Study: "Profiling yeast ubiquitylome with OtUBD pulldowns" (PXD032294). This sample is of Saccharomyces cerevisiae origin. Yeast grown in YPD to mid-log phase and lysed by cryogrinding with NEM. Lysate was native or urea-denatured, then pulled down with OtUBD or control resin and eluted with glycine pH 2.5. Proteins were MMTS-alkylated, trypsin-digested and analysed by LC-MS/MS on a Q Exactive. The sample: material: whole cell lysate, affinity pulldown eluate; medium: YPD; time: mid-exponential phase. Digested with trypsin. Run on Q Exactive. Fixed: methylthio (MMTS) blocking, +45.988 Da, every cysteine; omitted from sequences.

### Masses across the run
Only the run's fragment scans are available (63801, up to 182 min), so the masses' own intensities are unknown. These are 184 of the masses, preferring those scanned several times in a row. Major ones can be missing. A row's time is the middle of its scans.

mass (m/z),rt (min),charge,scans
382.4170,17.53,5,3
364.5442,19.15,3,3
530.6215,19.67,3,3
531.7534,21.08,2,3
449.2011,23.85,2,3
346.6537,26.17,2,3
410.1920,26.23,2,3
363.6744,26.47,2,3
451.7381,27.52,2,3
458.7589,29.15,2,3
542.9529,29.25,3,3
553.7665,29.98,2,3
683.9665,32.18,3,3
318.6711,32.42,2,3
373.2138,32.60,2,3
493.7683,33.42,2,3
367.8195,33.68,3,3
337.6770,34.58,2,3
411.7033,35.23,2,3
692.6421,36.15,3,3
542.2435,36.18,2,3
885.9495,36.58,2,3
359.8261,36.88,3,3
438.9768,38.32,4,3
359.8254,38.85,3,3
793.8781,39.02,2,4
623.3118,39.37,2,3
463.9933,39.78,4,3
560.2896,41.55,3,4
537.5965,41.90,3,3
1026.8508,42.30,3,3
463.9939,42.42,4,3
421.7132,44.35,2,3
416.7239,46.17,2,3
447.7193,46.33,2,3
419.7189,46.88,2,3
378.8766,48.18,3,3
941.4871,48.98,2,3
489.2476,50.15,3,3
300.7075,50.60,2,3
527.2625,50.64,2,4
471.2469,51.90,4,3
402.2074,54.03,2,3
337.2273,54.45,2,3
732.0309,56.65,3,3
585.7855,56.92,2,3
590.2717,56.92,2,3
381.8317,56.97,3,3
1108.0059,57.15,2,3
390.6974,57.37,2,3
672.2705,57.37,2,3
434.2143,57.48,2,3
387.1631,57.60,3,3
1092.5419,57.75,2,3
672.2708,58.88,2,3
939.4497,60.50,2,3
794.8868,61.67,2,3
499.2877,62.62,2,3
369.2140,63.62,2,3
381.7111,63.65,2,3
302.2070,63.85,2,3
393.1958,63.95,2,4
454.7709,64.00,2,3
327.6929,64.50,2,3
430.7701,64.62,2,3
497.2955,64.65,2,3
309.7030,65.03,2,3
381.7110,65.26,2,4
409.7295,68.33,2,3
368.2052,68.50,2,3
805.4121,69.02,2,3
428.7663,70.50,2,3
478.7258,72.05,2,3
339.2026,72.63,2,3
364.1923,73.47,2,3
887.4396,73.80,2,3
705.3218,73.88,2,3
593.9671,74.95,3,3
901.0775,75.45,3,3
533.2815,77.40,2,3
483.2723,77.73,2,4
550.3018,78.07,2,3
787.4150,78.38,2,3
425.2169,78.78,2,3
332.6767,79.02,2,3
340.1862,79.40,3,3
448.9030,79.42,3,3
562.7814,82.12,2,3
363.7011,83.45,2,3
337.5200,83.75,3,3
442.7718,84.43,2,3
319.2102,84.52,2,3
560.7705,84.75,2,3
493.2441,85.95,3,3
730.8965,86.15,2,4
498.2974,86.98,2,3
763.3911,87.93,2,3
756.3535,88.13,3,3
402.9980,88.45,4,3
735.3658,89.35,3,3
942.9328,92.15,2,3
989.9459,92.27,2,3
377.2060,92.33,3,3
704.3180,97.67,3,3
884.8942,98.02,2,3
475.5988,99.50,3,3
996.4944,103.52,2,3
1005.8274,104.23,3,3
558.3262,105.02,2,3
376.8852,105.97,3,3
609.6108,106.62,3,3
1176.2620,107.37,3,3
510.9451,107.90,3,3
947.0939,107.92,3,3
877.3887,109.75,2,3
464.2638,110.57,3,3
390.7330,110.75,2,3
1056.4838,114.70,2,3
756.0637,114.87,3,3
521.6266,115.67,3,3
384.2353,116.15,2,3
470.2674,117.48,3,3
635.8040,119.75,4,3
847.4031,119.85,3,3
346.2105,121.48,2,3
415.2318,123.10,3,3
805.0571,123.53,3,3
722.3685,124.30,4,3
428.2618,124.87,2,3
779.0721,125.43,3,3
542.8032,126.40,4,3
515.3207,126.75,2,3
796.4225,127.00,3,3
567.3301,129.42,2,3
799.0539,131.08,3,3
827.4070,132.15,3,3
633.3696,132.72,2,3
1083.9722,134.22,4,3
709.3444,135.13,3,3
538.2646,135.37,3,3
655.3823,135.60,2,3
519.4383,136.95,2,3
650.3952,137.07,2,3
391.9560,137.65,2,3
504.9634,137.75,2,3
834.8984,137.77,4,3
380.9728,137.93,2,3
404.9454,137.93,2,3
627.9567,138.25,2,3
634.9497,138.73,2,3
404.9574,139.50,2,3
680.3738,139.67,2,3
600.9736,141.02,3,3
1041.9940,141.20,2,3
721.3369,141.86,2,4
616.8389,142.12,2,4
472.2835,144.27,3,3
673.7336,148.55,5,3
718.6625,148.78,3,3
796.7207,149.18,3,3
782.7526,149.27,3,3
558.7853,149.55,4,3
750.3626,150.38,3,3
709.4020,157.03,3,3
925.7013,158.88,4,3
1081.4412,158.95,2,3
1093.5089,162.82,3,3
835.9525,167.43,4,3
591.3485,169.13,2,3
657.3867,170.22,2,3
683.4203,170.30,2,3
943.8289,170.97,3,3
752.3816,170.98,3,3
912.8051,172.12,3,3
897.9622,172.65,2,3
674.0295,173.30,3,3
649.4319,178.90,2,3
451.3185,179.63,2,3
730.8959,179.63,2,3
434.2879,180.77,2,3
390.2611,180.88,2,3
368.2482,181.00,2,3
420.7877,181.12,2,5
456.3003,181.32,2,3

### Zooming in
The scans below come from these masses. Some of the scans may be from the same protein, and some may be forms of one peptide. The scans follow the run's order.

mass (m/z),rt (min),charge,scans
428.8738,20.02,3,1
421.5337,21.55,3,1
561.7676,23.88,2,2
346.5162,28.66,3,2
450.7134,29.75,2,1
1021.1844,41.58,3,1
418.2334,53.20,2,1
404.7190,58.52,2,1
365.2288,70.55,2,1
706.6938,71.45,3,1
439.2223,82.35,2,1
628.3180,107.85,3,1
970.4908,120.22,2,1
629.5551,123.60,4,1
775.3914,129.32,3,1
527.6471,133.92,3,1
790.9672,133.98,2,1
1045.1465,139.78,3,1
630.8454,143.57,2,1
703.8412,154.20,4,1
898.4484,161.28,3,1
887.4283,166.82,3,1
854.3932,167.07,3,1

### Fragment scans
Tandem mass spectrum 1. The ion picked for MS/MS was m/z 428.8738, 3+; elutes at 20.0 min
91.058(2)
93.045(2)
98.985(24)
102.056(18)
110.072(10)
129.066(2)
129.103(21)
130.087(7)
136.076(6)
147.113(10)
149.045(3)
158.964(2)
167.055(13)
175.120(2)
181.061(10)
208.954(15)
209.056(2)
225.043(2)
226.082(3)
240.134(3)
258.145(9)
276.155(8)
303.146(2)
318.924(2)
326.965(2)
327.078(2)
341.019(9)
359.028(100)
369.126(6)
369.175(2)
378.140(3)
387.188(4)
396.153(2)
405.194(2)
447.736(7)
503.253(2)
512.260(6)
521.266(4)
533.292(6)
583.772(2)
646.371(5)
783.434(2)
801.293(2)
Peak annotations: 147.113 y1, 276.155 y2, 405.194 y3, 533.292 y4, 646.371 y5, 783.434 y6, 521.266 y8(2+), 129.103 y1-18, 130.087 y1-17, 258.145 y2-18, 387.188 y3-18, 447.736 y7-18(2+), 512.260 y8-18(2+), 226.082 b2-18, 102.056 a1, 378.140 EEH-18 internal, 396.153 EEH internal, 110.072 immonium H
Suggested sequence: ENEEHLKEEK, probability 99%

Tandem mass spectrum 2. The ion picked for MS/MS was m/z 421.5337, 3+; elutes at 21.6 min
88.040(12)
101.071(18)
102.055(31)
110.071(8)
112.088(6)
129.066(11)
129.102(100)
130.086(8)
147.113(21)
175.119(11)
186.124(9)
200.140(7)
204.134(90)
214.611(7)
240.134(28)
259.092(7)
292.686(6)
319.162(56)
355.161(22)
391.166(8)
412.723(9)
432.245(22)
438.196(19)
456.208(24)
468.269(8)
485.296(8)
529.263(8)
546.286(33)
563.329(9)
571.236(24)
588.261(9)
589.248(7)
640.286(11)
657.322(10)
Peak annotations: 147.113 y1, 204.134 y2, 319.162 y3, 432.245 y4, 546.286 y5, 589.248 b5, 129.102 y1-18, 130.086 y1-17, 186.124 y2-18, 529.263 y5-17, 657.322 y6-17, 240.134 b2-18, 355.161 b3-18, 456.208 b4-18, 571.236 b5-18, 102.055 a1, 88.040 immonium D, 101.071 immonium Q
Suggested sequence: EKDTDQNLDGK, probability 99%

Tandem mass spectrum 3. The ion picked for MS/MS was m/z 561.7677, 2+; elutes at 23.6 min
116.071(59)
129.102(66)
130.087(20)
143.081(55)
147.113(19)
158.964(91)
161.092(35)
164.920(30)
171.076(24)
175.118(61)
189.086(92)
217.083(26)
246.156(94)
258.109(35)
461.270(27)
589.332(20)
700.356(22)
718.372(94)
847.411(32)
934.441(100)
Peak annotations: 147.113 y1, 461.270 y4, 589.332 y5, 718.372 y6, 847.411 y7, 934.441 y8, 189.086 b2, 129.102 y1-18, 130.087 y1-17, 700.356 y6-18, 171.076 b2-18, 258.109 b3-18, 161.092 a2, 217.083 SE internal
Suggested sequence: STSEEQSNLK, probability 99%

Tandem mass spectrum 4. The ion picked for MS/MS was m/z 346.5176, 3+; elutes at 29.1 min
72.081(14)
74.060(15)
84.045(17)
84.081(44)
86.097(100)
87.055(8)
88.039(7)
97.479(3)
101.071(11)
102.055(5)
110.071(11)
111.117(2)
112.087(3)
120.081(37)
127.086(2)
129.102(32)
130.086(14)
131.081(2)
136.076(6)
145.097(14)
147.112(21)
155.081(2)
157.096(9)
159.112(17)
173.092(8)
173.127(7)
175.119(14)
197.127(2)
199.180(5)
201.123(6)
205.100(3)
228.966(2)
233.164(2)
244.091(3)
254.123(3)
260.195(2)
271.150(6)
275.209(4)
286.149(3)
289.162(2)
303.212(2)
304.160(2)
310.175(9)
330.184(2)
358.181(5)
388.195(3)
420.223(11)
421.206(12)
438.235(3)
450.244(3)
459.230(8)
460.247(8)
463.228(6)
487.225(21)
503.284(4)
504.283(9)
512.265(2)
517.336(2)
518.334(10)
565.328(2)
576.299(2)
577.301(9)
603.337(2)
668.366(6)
Peak annotations: 147.112 y1, 74.060 y1(2+), 310.175 y2, 438.235 y3, 271.150 b2, 358.181 b3, 487.225 b4, 129.102 y1-18, 130.086 y1-17, 420.223 y3-18, 421.206 y3-17, 254.123 b2-17, 87.055 a1, 330.184 a3, 459.230 a4, 84.045 immonium E-18, 84.081 immonium K-17, 86.097 immonium L/I, 101.071 immonium Q, 102.055 immonium E, 112.087 immonium R-17, 136.076 immonium Y
Suggested sequence: NRSEIQYK, probability 99%

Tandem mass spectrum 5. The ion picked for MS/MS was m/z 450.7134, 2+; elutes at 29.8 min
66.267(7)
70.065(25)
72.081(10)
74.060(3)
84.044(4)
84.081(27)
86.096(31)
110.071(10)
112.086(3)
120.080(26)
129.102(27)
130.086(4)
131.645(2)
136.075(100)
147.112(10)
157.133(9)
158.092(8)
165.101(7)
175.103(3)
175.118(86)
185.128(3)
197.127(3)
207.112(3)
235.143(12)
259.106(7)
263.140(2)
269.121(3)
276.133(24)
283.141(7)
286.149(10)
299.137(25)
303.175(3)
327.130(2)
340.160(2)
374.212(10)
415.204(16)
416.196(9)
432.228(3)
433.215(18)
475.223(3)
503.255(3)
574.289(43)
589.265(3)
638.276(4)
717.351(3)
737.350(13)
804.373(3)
Peak annotations: 175.118 y1, 303.175 y2, 374.212 y3, 503.255 y4, 574.289 y5, 737.350 y6, 327.130 b2, 158.092 y1-17, 286.149 y2-17, 299.137 a2, 84.044 immonium E-18, 112.086 immonium R-17, 136.075 immonium Y
Suggested sequence: YYAEAQR, probability 99%

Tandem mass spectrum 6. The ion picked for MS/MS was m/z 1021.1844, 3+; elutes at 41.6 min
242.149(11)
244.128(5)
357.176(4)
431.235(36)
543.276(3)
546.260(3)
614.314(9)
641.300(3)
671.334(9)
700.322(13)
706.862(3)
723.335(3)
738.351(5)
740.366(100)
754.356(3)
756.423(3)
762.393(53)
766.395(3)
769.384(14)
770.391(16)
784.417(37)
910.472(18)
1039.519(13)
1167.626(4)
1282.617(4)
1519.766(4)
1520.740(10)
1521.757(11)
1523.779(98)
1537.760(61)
Peak annotations: none
Suggested sequence: unknown

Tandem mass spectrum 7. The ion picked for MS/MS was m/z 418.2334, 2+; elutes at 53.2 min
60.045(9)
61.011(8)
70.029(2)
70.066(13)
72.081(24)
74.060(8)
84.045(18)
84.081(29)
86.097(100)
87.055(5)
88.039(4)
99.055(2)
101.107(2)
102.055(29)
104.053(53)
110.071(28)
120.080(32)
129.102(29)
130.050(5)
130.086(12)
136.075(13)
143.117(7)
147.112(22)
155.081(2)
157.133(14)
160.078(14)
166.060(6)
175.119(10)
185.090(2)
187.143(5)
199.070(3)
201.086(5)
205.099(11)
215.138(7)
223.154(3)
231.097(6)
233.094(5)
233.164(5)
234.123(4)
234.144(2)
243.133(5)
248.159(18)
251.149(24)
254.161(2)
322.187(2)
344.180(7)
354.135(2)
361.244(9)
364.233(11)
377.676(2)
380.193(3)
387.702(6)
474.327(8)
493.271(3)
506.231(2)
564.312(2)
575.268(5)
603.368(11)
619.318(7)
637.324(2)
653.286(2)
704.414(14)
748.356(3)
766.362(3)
Peak annotations: 147.112 y1, 248.159 y2, 361.244 y3, 474.327 y4, 603.368 y5, 704.414 y6, 233.094 b2, 129.102 y1-18, 130.086 y1-17, 205.099 a2, 344.180 TEI internal, 74.060 immonium T, 84.045 immonium E-18, 84.081 immonium K-17, 86.097 immonium L/I, 101.107 immonium K, 102.055 immonium E, 104.053 immonium M
Suggested sequence: MTEIITK, probability 99%

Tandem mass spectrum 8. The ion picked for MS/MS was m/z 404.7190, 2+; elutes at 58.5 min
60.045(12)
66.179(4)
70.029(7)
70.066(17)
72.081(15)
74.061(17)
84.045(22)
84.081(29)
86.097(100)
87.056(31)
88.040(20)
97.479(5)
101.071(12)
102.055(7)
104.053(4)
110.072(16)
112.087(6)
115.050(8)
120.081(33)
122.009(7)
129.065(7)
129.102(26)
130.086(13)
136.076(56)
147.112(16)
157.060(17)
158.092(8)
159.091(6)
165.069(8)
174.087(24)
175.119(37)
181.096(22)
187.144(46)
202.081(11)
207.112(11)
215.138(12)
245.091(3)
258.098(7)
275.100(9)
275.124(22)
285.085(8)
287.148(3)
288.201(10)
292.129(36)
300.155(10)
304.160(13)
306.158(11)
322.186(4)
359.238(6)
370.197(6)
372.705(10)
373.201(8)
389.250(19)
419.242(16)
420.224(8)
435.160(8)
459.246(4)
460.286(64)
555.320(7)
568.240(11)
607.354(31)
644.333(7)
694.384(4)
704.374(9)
Peak annotations: 175.119 y1, 288.201 y2, 389.250 y3, 460.286 y4, 607.354 y5, 694.384 y6, 202.081 b2, 158.092 y1-17, 87.056 a1, 174.087 a2, 60.045 immonium S, 74.061 immonium T, 86.097 immonium L/I, 112.087 immonium R-17, 120.081 immonium F
Suggested sequence: NSFATLR, probability 99%

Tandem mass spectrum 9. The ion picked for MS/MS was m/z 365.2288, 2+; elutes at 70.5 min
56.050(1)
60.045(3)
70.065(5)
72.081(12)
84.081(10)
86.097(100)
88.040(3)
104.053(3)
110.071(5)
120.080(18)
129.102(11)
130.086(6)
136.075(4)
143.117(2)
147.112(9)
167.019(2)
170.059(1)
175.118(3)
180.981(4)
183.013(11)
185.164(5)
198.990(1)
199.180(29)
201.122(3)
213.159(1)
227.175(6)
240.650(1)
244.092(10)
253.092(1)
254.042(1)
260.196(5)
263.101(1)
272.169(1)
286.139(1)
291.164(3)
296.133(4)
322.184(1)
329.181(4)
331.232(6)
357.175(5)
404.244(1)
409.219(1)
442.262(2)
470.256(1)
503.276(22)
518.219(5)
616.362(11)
Peak annotations: 147.112 y1, 260.196 y2, 331.232 y3, 503.276 y5, 616.362 y6, 227.175 b2, 470.256 b5, 129.102 y1-18, 130.086 y1-17, 199.180 a2, 442.262 a5, 244.092 GDA internal, 286.139 LGD internal, 357.175 LGDA internal, 84.081 immonium K-17, 86.097 immonium L/I, 88.040 immonium D
Suggested sequence: LLGDALK, probability 95%

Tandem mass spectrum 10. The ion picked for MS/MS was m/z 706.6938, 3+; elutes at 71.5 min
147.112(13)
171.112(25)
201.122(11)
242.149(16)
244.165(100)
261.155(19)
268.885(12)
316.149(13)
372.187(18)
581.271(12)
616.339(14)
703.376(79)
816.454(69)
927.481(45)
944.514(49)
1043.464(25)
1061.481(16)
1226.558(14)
Peak annotations: 147.112 y1, 261.155 y2, 616.339 y5, 703.376 y6, 816.454 y7, 944.514 y8, 171.112 b2, 1061.481 b10, 372.187 y3-17, 927.481 y8-17, 1043.464 b10-18, 201.122 SI internal, 242.149 IQ internal
Suggested sequence: AVEESKNESSIQLSNLQNK, probability 90%

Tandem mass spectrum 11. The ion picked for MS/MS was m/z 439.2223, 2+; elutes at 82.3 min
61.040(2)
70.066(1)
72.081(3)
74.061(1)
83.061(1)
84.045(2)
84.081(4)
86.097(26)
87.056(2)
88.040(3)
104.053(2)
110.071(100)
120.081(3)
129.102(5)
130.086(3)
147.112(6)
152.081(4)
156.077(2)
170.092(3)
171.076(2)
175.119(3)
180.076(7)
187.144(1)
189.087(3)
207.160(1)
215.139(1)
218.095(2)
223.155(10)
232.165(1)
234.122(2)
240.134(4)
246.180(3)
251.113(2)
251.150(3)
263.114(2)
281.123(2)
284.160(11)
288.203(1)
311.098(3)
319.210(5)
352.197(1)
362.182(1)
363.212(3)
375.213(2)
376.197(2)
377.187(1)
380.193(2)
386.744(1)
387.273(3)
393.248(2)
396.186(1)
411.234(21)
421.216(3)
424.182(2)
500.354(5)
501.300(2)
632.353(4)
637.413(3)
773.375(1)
Peak annotations: 175.119 y1, 387.273 y3, 632.353 y5, 87.056 a1, 218.095 a2, 72.081 immonium V, 86.097 immonium L/I, 104.053 immonium M
Suggested sequence: NMMNLVR, probability 90%

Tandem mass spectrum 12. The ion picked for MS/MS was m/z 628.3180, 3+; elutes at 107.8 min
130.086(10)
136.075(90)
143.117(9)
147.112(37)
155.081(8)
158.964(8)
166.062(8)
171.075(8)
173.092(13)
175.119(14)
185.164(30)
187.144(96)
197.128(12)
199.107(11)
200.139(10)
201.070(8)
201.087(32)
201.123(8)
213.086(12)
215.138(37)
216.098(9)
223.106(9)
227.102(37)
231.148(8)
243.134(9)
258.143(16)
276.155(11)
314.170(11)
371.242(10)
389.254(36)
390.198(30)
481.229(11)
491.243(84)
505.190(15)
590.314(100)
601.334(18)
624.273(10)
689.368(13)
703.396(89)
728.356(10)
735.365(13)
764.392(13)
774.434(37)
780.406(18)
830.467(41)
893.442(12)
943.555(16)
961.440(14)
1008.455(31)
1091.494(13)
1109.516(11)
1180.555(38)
Peak annotations: 147.112 y1, 276.155 y2, 390.198 y3, 491.243 y4, 590.314 y5, 703.396 y6, 774.434 y7, 389.254 b3, 601.334 b5, 764.392 b6, 893.442 b7, 1008.455 b8, 1109.516 b9, 1180.555 b10, 130.086 y1-17, 258.143 y2-18, 371.242 b3-18, 1091.494 b9-18, 155.081 TA-18 internal, 173.092 TA internal, 201.123 VT internal, 213.086 PD internal, 216.098 TN internal, 505.190 PDYE internal, 136.075 immonium Y
Suggested sequence: KLFPDYEDTALVTNEK, probability 99%

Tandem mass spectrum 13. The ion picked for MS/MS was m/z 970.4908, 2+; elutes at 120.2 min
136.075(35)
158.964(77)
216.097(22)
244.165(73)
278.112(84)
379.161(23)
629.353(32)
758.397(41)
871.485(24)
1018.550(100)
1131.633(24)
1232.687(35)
Peak annotations: 244.165 y2, 629.353 y6, 758.397 y7, 871.485 y8, 1018.550 y9, 1131.633 y10, 1232.687 y11, 278.112 b2, 379.161 b3, 216.097 NT internal, 136.075 immonium Y
Suggested sequence: YNTSNQTLFLETGNLPK, probability 99%

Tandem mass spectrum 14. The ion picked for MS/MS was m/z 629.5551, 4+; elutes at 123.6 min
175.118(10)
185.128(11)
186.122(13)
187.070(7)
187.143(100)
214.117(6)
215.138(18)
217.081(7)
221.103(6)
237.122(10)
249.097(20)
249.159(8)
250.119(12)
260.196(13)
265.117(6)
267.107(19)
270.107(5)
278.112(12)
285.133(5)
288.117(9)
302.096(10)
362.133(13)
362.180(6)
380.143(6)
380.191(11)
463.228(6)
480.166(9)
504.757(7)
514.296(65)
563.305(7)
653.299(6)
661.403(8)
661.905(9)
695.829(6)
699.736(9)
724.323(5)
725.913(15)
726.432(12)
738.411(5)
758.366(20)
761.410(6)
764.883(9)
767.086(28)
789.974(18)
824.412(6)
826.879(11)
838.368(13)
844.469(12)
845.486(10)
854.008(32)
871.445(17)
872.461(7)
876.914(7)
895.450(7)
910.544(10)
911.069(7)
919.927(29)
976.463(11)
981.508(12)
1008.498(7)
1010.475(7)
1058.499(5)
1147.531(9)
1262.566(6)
Peak annotations: 260.196 y2, 563.305 y5, 824.412 y7, 895.450 y8, 1010.475 y9, 1147.531 y10, 1262.566 y11, 695.829 y12(2+), 826.879 y14(2+), 919.927 y16(2+), 976.463 y17(2+), 185.128 b2
Suggested sequence: LADTYISVFDKDHDANFSSELK, probability 99%

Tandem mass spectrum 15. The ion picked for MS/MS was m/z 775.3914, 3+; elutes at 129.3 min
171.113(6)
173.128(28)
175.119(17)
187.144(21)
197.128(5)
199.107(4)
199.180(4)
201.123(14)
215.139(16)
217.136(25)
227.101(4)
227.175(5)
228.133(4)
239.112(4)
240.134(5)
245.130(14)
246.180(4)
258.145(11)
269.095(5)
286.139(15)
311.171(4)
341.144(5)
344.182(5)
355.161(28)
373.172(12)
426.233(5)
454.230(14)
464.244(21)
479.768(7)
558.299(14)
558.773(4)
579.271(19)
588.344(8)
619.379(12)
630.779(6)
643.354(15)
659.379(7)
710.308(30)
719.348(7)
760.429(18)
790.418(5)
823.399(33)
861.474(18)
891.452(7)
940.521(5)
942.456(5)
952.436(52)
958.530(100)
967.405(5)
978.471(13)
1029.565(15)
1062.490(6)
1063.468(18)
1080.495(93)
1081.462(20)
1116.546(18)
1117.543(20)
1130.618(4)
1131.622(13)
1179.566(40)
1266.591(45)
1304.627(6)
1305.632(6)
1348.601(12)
Peak annotations: 175.119 y1, 588.344 y5, 659.379 y6, 760.429 y7, 861.474 y8, 958.530 y9, 479.768 y9(2+), 1029.565 y10, 1130.618 y11, 245.130 b2, 967.405 b9, 1081.462 b10, 940.521 y9-18, 1348.601 b13-18, 217.136 a2
Suggested sequence: FPDAQSSSFNLTAPTTASNLVR, probability 99%

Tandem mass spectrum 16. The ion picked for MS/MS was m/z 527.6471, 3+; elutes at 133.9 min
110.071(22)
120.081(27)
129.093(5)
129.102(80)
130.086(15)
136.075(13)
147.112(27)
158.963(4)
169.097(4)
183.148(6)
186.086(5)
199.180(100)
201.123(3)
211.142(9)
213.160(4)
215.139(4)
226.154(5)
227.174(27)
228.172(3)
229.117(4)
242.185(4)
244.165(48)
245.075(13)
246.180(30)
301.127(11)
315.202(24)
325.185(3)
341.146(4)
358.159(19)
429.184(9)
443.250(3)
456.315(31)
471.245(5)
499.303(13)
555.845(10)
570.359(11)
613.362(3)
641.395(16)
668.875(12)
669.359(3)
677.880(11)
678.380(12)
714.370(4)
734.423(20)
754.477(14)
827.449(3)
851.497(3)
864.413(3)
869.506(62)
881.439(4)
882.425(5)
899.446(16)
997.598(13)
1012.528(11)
Peak annotations: 147.112 y1, 246.180 y2, 456.315 y4, 570.359 y5, 641.395 y6, 754.477 y7, 869.506 y8, 997.598 y9, 499.303 y9(2+), 555.845 y10(2+), 613.362 y11(2+), 677.880 y12(2+), 734.423 y13(2+), 227.174 b2, 471.245 b4, 827.449 b7, 129.102 y1-18, 130.086 y1-17, 228.172 y2-18, 851.497 y8-18, 668.875 y12-18(2+), 199.180 a2, 443.250 a4, 183.148 PI-28 internal, 186.086 AN internal, 201.123 DL-28 internal, 211.142 PI internal, 213.160 IV internal, 229.117 DL internal, 242.185 LK internal, 245.075 ED internal, 325.185 NPI internal, 358.159 LED internal, 678.380 y12(2+) M+1
Suggested sequence: LLEDLKDLANPIVK, probability 99%

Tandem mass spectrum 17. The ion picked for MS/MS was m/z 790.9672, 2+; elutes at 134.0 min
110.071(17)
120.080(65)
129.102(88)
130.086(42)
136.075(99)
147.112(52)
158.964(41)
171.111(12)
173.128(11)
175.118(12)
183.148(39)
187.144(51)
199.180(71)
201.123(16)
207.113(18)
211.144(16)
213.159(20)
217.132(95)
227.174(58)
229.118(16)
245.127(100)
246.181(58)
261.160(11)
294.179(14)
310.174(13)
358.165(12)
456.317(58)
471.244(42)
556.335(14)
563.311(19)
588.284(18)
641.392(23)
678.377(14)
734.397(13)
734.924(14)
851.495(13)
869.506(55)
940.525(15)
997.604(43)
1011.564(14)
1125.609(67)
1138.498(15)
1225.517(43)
Same neutral mass as scan 16, at another charge and at about the same time. Recurring here: scan 16's b2, b4, y1, y2, y4, y6, y8 and y9.
Peak annotations: 147.112 y1, 246.181 y2, 456.317 y4, 641.392 y6, 869.506 y8, 997.604 y9, 227.174 b2, 471.244 b4, 940.525 b8, 1011.564 b9, 1125.609 b10, 563.311 b10(2+), 129.102 y1-18, 130.086 y1-17, 851.495 y8-18, 199.180 a2, 183.148 PI-28 internal, 201.123 DL-28 internal, 211.144 PI internal, 213.159 IV internal, 229.118 DL internal
Suggested sequence: LLEDLKDLANPIVK, probability 99%

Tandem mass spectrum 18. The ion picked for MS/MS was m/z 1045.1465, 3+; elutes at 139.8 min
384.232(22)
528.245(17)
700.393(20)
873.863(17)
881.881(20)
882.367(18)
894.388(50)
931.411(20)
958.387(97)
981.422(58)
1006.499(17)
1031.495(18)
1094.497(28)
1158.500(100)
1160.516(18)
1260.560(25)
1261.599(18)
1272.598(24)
Peak annotations: 528.245 y4, 958.387 y9, 1158.500 y11, 384.232 b3, 881.881 b15(2+), 931.411 b16(2+), 894.388 y9-64, 981.422 y10-64, 1094.497 y11-64
Suggested sequence: INRPAFSDETESNWDVILSGGSNDSM[Oxidation]FK selected as M+1, probability 60%; or something else, probability 40%

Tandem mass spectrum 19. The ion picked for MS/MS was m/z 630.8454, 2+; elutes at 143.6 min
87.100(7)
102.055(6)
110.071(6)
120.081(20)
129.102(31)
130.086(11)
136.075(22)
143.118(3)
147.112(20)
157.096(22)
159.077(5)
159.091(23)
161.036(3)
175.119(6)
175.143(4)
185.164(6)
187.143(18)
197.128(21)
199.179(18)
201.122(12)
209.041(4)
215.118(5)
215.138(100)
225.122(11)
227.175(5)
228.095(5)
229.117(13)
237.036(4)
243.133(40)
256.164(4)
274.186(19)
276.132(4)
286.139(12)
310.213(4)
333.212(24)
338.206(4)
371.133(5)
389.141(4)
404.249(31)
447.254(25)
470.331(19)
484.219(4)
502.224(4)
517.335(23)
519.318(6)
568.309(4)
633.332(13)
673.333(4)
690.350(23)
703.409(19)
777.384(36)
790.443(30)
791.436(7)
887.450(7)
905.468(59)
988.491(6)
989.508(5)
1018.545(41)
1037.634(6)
Peak annotations: 147.112 y1, 333.212 y3, 404.249 y4, 517.335 y5, 703.409 y6, 790.443 y7, 905.468 y8, 1018.545 y9, 243.133 b2, 129.102 y1-18, 130.086 y1-17, 887.450 y8-18, 225.122 b2-18, 338.206 b3-18, 102.055 a1, 215.138 a2, 159.077 AS internal, 199.179 LI-28 internal, 201.122 ID-28 internal, 227.175 LI internal, 229.117 ID internal, 371.133 DSW-18 internal, 389.141 DSW internal, 502.224 IDSW internal, 159.091 immonium W
Suggested sequence: ELIDSWIASVK, probability 99%

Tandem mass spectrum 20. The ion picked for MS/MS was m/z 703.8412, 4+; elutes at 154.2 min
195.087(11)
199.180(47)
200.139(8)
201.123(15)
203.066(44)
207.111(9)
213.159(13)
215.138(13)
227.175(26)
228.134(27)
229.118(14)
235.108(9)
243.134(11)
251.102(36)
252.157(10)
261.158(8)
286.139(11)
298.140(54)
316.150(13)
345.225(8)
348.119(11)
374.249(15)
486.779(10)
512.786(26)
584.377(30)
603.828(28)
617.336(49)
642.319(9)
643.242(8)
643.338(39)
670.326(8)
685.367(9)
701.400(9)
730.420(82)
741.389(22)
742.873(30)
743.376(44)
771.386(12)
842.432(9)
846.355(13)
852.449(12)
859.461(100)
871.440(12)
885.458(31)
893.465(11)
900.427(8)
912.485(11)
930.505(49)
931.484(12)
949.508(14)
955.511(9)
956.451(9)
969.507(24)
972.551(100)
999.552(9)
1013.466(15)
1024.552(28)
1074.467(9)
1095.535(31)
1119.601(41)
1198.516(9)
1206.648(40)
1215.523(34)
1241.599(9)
Peak annotations: 374.249 y3, 617.336 y5, 730.420 y6, 859.461 y7, 972.551 y8, 486.779 y8(2+), 1119.601 y9, 1206.648 y10, 603.828 y10(2+), 685.367 y11(2+), 742.873 y12(2+), 871.440 y15(2+), 1095.535 y19(2+), 203.066 b2, 316.150 b3, 956.451 b9, 1215.523 b12, 842.432 y7-17, 955.511 y8-17, 1013.466 y18-17(2+), 298.140 b3-18, 195.087 GH internal, 199.180 LL-28 internal, 200.139 AK internal, 201.123 SL internal, 207.111 SF-28 internal, 215.138 LE-28 internal, 227.175 LL internal, 228.134 LN internal, 229.118 ID internal, 235.108 SF internal, 243.134 LE internal, 251.102 YS internal, 261.158 FL internal, 286.139 GID internal, 743.376 y12(2+) M+1
Suggested sequence: DSLLGHFEGDSGIDYSFLELNEAKR, probability 99%

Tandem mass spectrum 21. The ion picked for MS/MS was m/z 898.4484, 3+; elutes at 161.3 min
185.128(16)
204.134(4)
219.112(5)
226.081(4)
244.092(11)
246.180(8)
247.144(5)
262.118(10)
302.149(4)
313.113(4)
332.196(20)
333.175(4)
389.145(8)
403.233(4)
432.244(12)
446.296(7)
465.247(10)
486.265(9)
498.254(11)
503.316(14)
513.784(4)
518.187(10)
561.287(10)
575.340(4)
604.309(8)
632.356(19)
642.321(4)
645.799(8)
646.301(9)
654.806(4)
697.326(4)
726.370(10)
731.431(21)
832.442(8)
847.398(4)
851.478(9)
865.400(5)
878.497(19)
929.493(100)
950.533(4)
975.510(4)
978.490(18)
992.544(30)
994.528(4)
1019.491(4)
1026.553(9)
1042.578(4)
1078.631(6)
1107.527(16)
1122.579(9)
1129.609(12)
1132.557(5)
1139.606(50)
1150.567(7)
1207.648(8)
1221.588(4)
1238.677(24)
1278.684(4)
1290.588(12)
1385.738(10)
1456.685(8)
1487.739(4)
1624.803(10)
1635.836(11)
Peak annotations: 246.180 y2, 446.296 y4, 503.316 y5, 632.356 y6, 731.431 y7, 878.497 y8, 992.544 y9, 1139.606 y10, 1238.677 y11, 1385.738 y12, 604.309 b5, 865.400 b8, 978.490 b9, 1107.527 b10, 1221.588 b11, 654.806 b12(2+), 975.510 y9-17, 1122.579 y10-17, 847.398 b8-18, 1290.588 b12-18, 645.799 b12-18(2+), 646.301 b12-17(2+), 226.081 EN-18 internal, 244.092 EN internal, 247.144 FV internal, 262.118 FN internal
Suggested sequence: KFEAQSSSIENSFVFNFVEGSLVK, probability 90%

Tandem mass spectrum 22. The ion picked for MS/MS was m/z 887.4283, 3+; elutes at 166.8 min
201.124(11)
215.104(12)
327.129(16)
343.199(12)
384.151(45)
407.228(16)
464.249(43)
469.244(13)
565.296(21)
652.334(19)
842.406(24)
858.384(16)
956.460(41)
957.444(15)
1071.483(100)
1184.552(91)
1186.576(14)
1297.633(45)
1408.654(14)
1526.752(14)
Peak annotations: 407.228 y3, 464.249 y4, 565.296 y5, 652.334 y6, 842.406 y7, 956.460 y8, 1071.483 y9, 1184.552 y10, 1297.633 y11, 1526.752 y13, 858.384 b8, 1408.654 y12-17, 327.129 b3-18, 384.151 b4-18, 215.104 DV internal, 343.199 LTQ internal
Suggested sequence: ESQGIDVEYLTQLLDNW[Trp->Kynurenin]STGPYK, probability 90%

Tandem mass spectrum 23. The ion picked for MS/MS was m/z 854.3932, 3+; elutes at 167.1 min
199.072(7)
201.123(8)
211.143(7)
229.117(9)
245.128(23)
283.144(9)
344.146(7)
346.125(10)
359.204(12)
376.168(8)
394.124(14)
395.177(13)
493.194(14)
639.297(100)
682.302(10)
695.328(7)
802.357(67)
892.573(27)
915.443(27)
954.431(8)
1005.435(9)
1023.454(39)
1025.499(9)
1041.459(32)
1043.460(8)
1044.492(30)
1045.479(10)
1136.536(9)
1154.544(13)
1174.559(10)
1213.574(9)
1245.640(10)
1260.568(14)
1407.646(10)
Peak annotations: 395.177 y3, 639.297 y5, 802.357 y6, 915.443 y7, 1044.492 y8, 1260.568 y10, 954.431 b9, 1041.459 b10, 1154.544 b11, 1023.454 b10-18, 1136.536 b11-18, 201.123 SL internal, 245.128 FP internal, 346.125 SEE internal, 394.124 PFC internal, 493.194 FSEE internal
Suggested sequence: EFPHGDSLASLFSEEIYPFCVK, probability 90%

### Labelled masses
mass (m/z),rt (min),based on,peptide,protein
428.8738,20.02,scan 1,ENEEHLKEEK,USO1
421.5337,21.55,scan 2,EKDTDQNLDGK,MDN1
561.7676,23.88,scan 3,STSEEQSNLK,USO1
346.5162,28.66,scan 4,NRSEIQYK,MDN1
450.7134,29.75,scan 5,YYAEAQR,VPS75
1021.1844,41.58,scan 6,not assigned,-
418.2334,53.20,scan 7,MTEIITK,MDN1
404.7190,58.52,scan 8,NSFATLR,MDN1
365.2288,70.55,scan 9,LLGDALK,MDN1
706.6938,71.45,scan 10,AVEESKNESSIQLSNLQNK,USO1
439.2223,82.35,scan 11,NMMNLVR,MDN1
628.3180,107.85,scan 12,KLFPDYEDTALVTNEK,MDN1
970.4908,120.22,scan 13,YNTSNQTLFLETGNLPK,USO1
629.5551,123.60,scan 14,LADTYISVFDKDHDANFSSELK,MDN1
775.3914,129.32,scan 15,FPDAQSSSFNLTAPTTASNLVR,MDN1
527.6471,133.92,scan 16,LLEDLKDLANPIVK,MDN1
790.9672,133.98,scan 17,LLEDLKDLANPIVK,MDN1
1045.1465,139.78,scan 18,INRPAFSDETESNWDVILSGGSNDSM[Oxidation]FK selected as M+1 (uncertain),"ARO9, if the peptide is right"
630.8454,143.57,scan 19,ELIDSWIASVK,MDN1
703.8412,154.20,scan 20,DSLLGHFEGDSGIDYSFLELNEAKR,MDN1
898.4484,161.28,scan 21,KFEAQSSSIENSFVFNFVEGSLVK,MDN1
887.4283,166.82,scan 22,ESQGIDVEYLTQLLDNW[Trp->Kynurenin]STGPYK,ARO9
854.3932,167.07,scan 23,EFPHGDSLASLFSEEIYPFCVK,VPS75

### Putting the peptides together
- Scans 1, 3, 10 and 13: 4 peptides of Intracellular protein transport protein USO1 (USO1, P25386). These scans cover residues 261-277, 984-1002, 1117-1126 and 1212-1221 of its 1790 residues.
- Scans 2, 4, 7, 8, 9, 11, 12, 14, 15, 16, 17, 19, 20 and 21: 13 peptides of Midasin (MDN1, Q12019). These scans cover residues 206-230, 795-818, 1064-1070, 1266-1272, 1412-1419, 1580-1593, 1711-1732, 2180-2186, 2574-2584, 3180-3195, 3210-3231, 3663-3669 and 4170-4180 of its 4910 residues.
- Scans 5 and 23: 2 peptides of Vacuolar protein sorting-associated protein 75 (VPS75, P53853). These scans cover residues 193-221 of its 264 residues.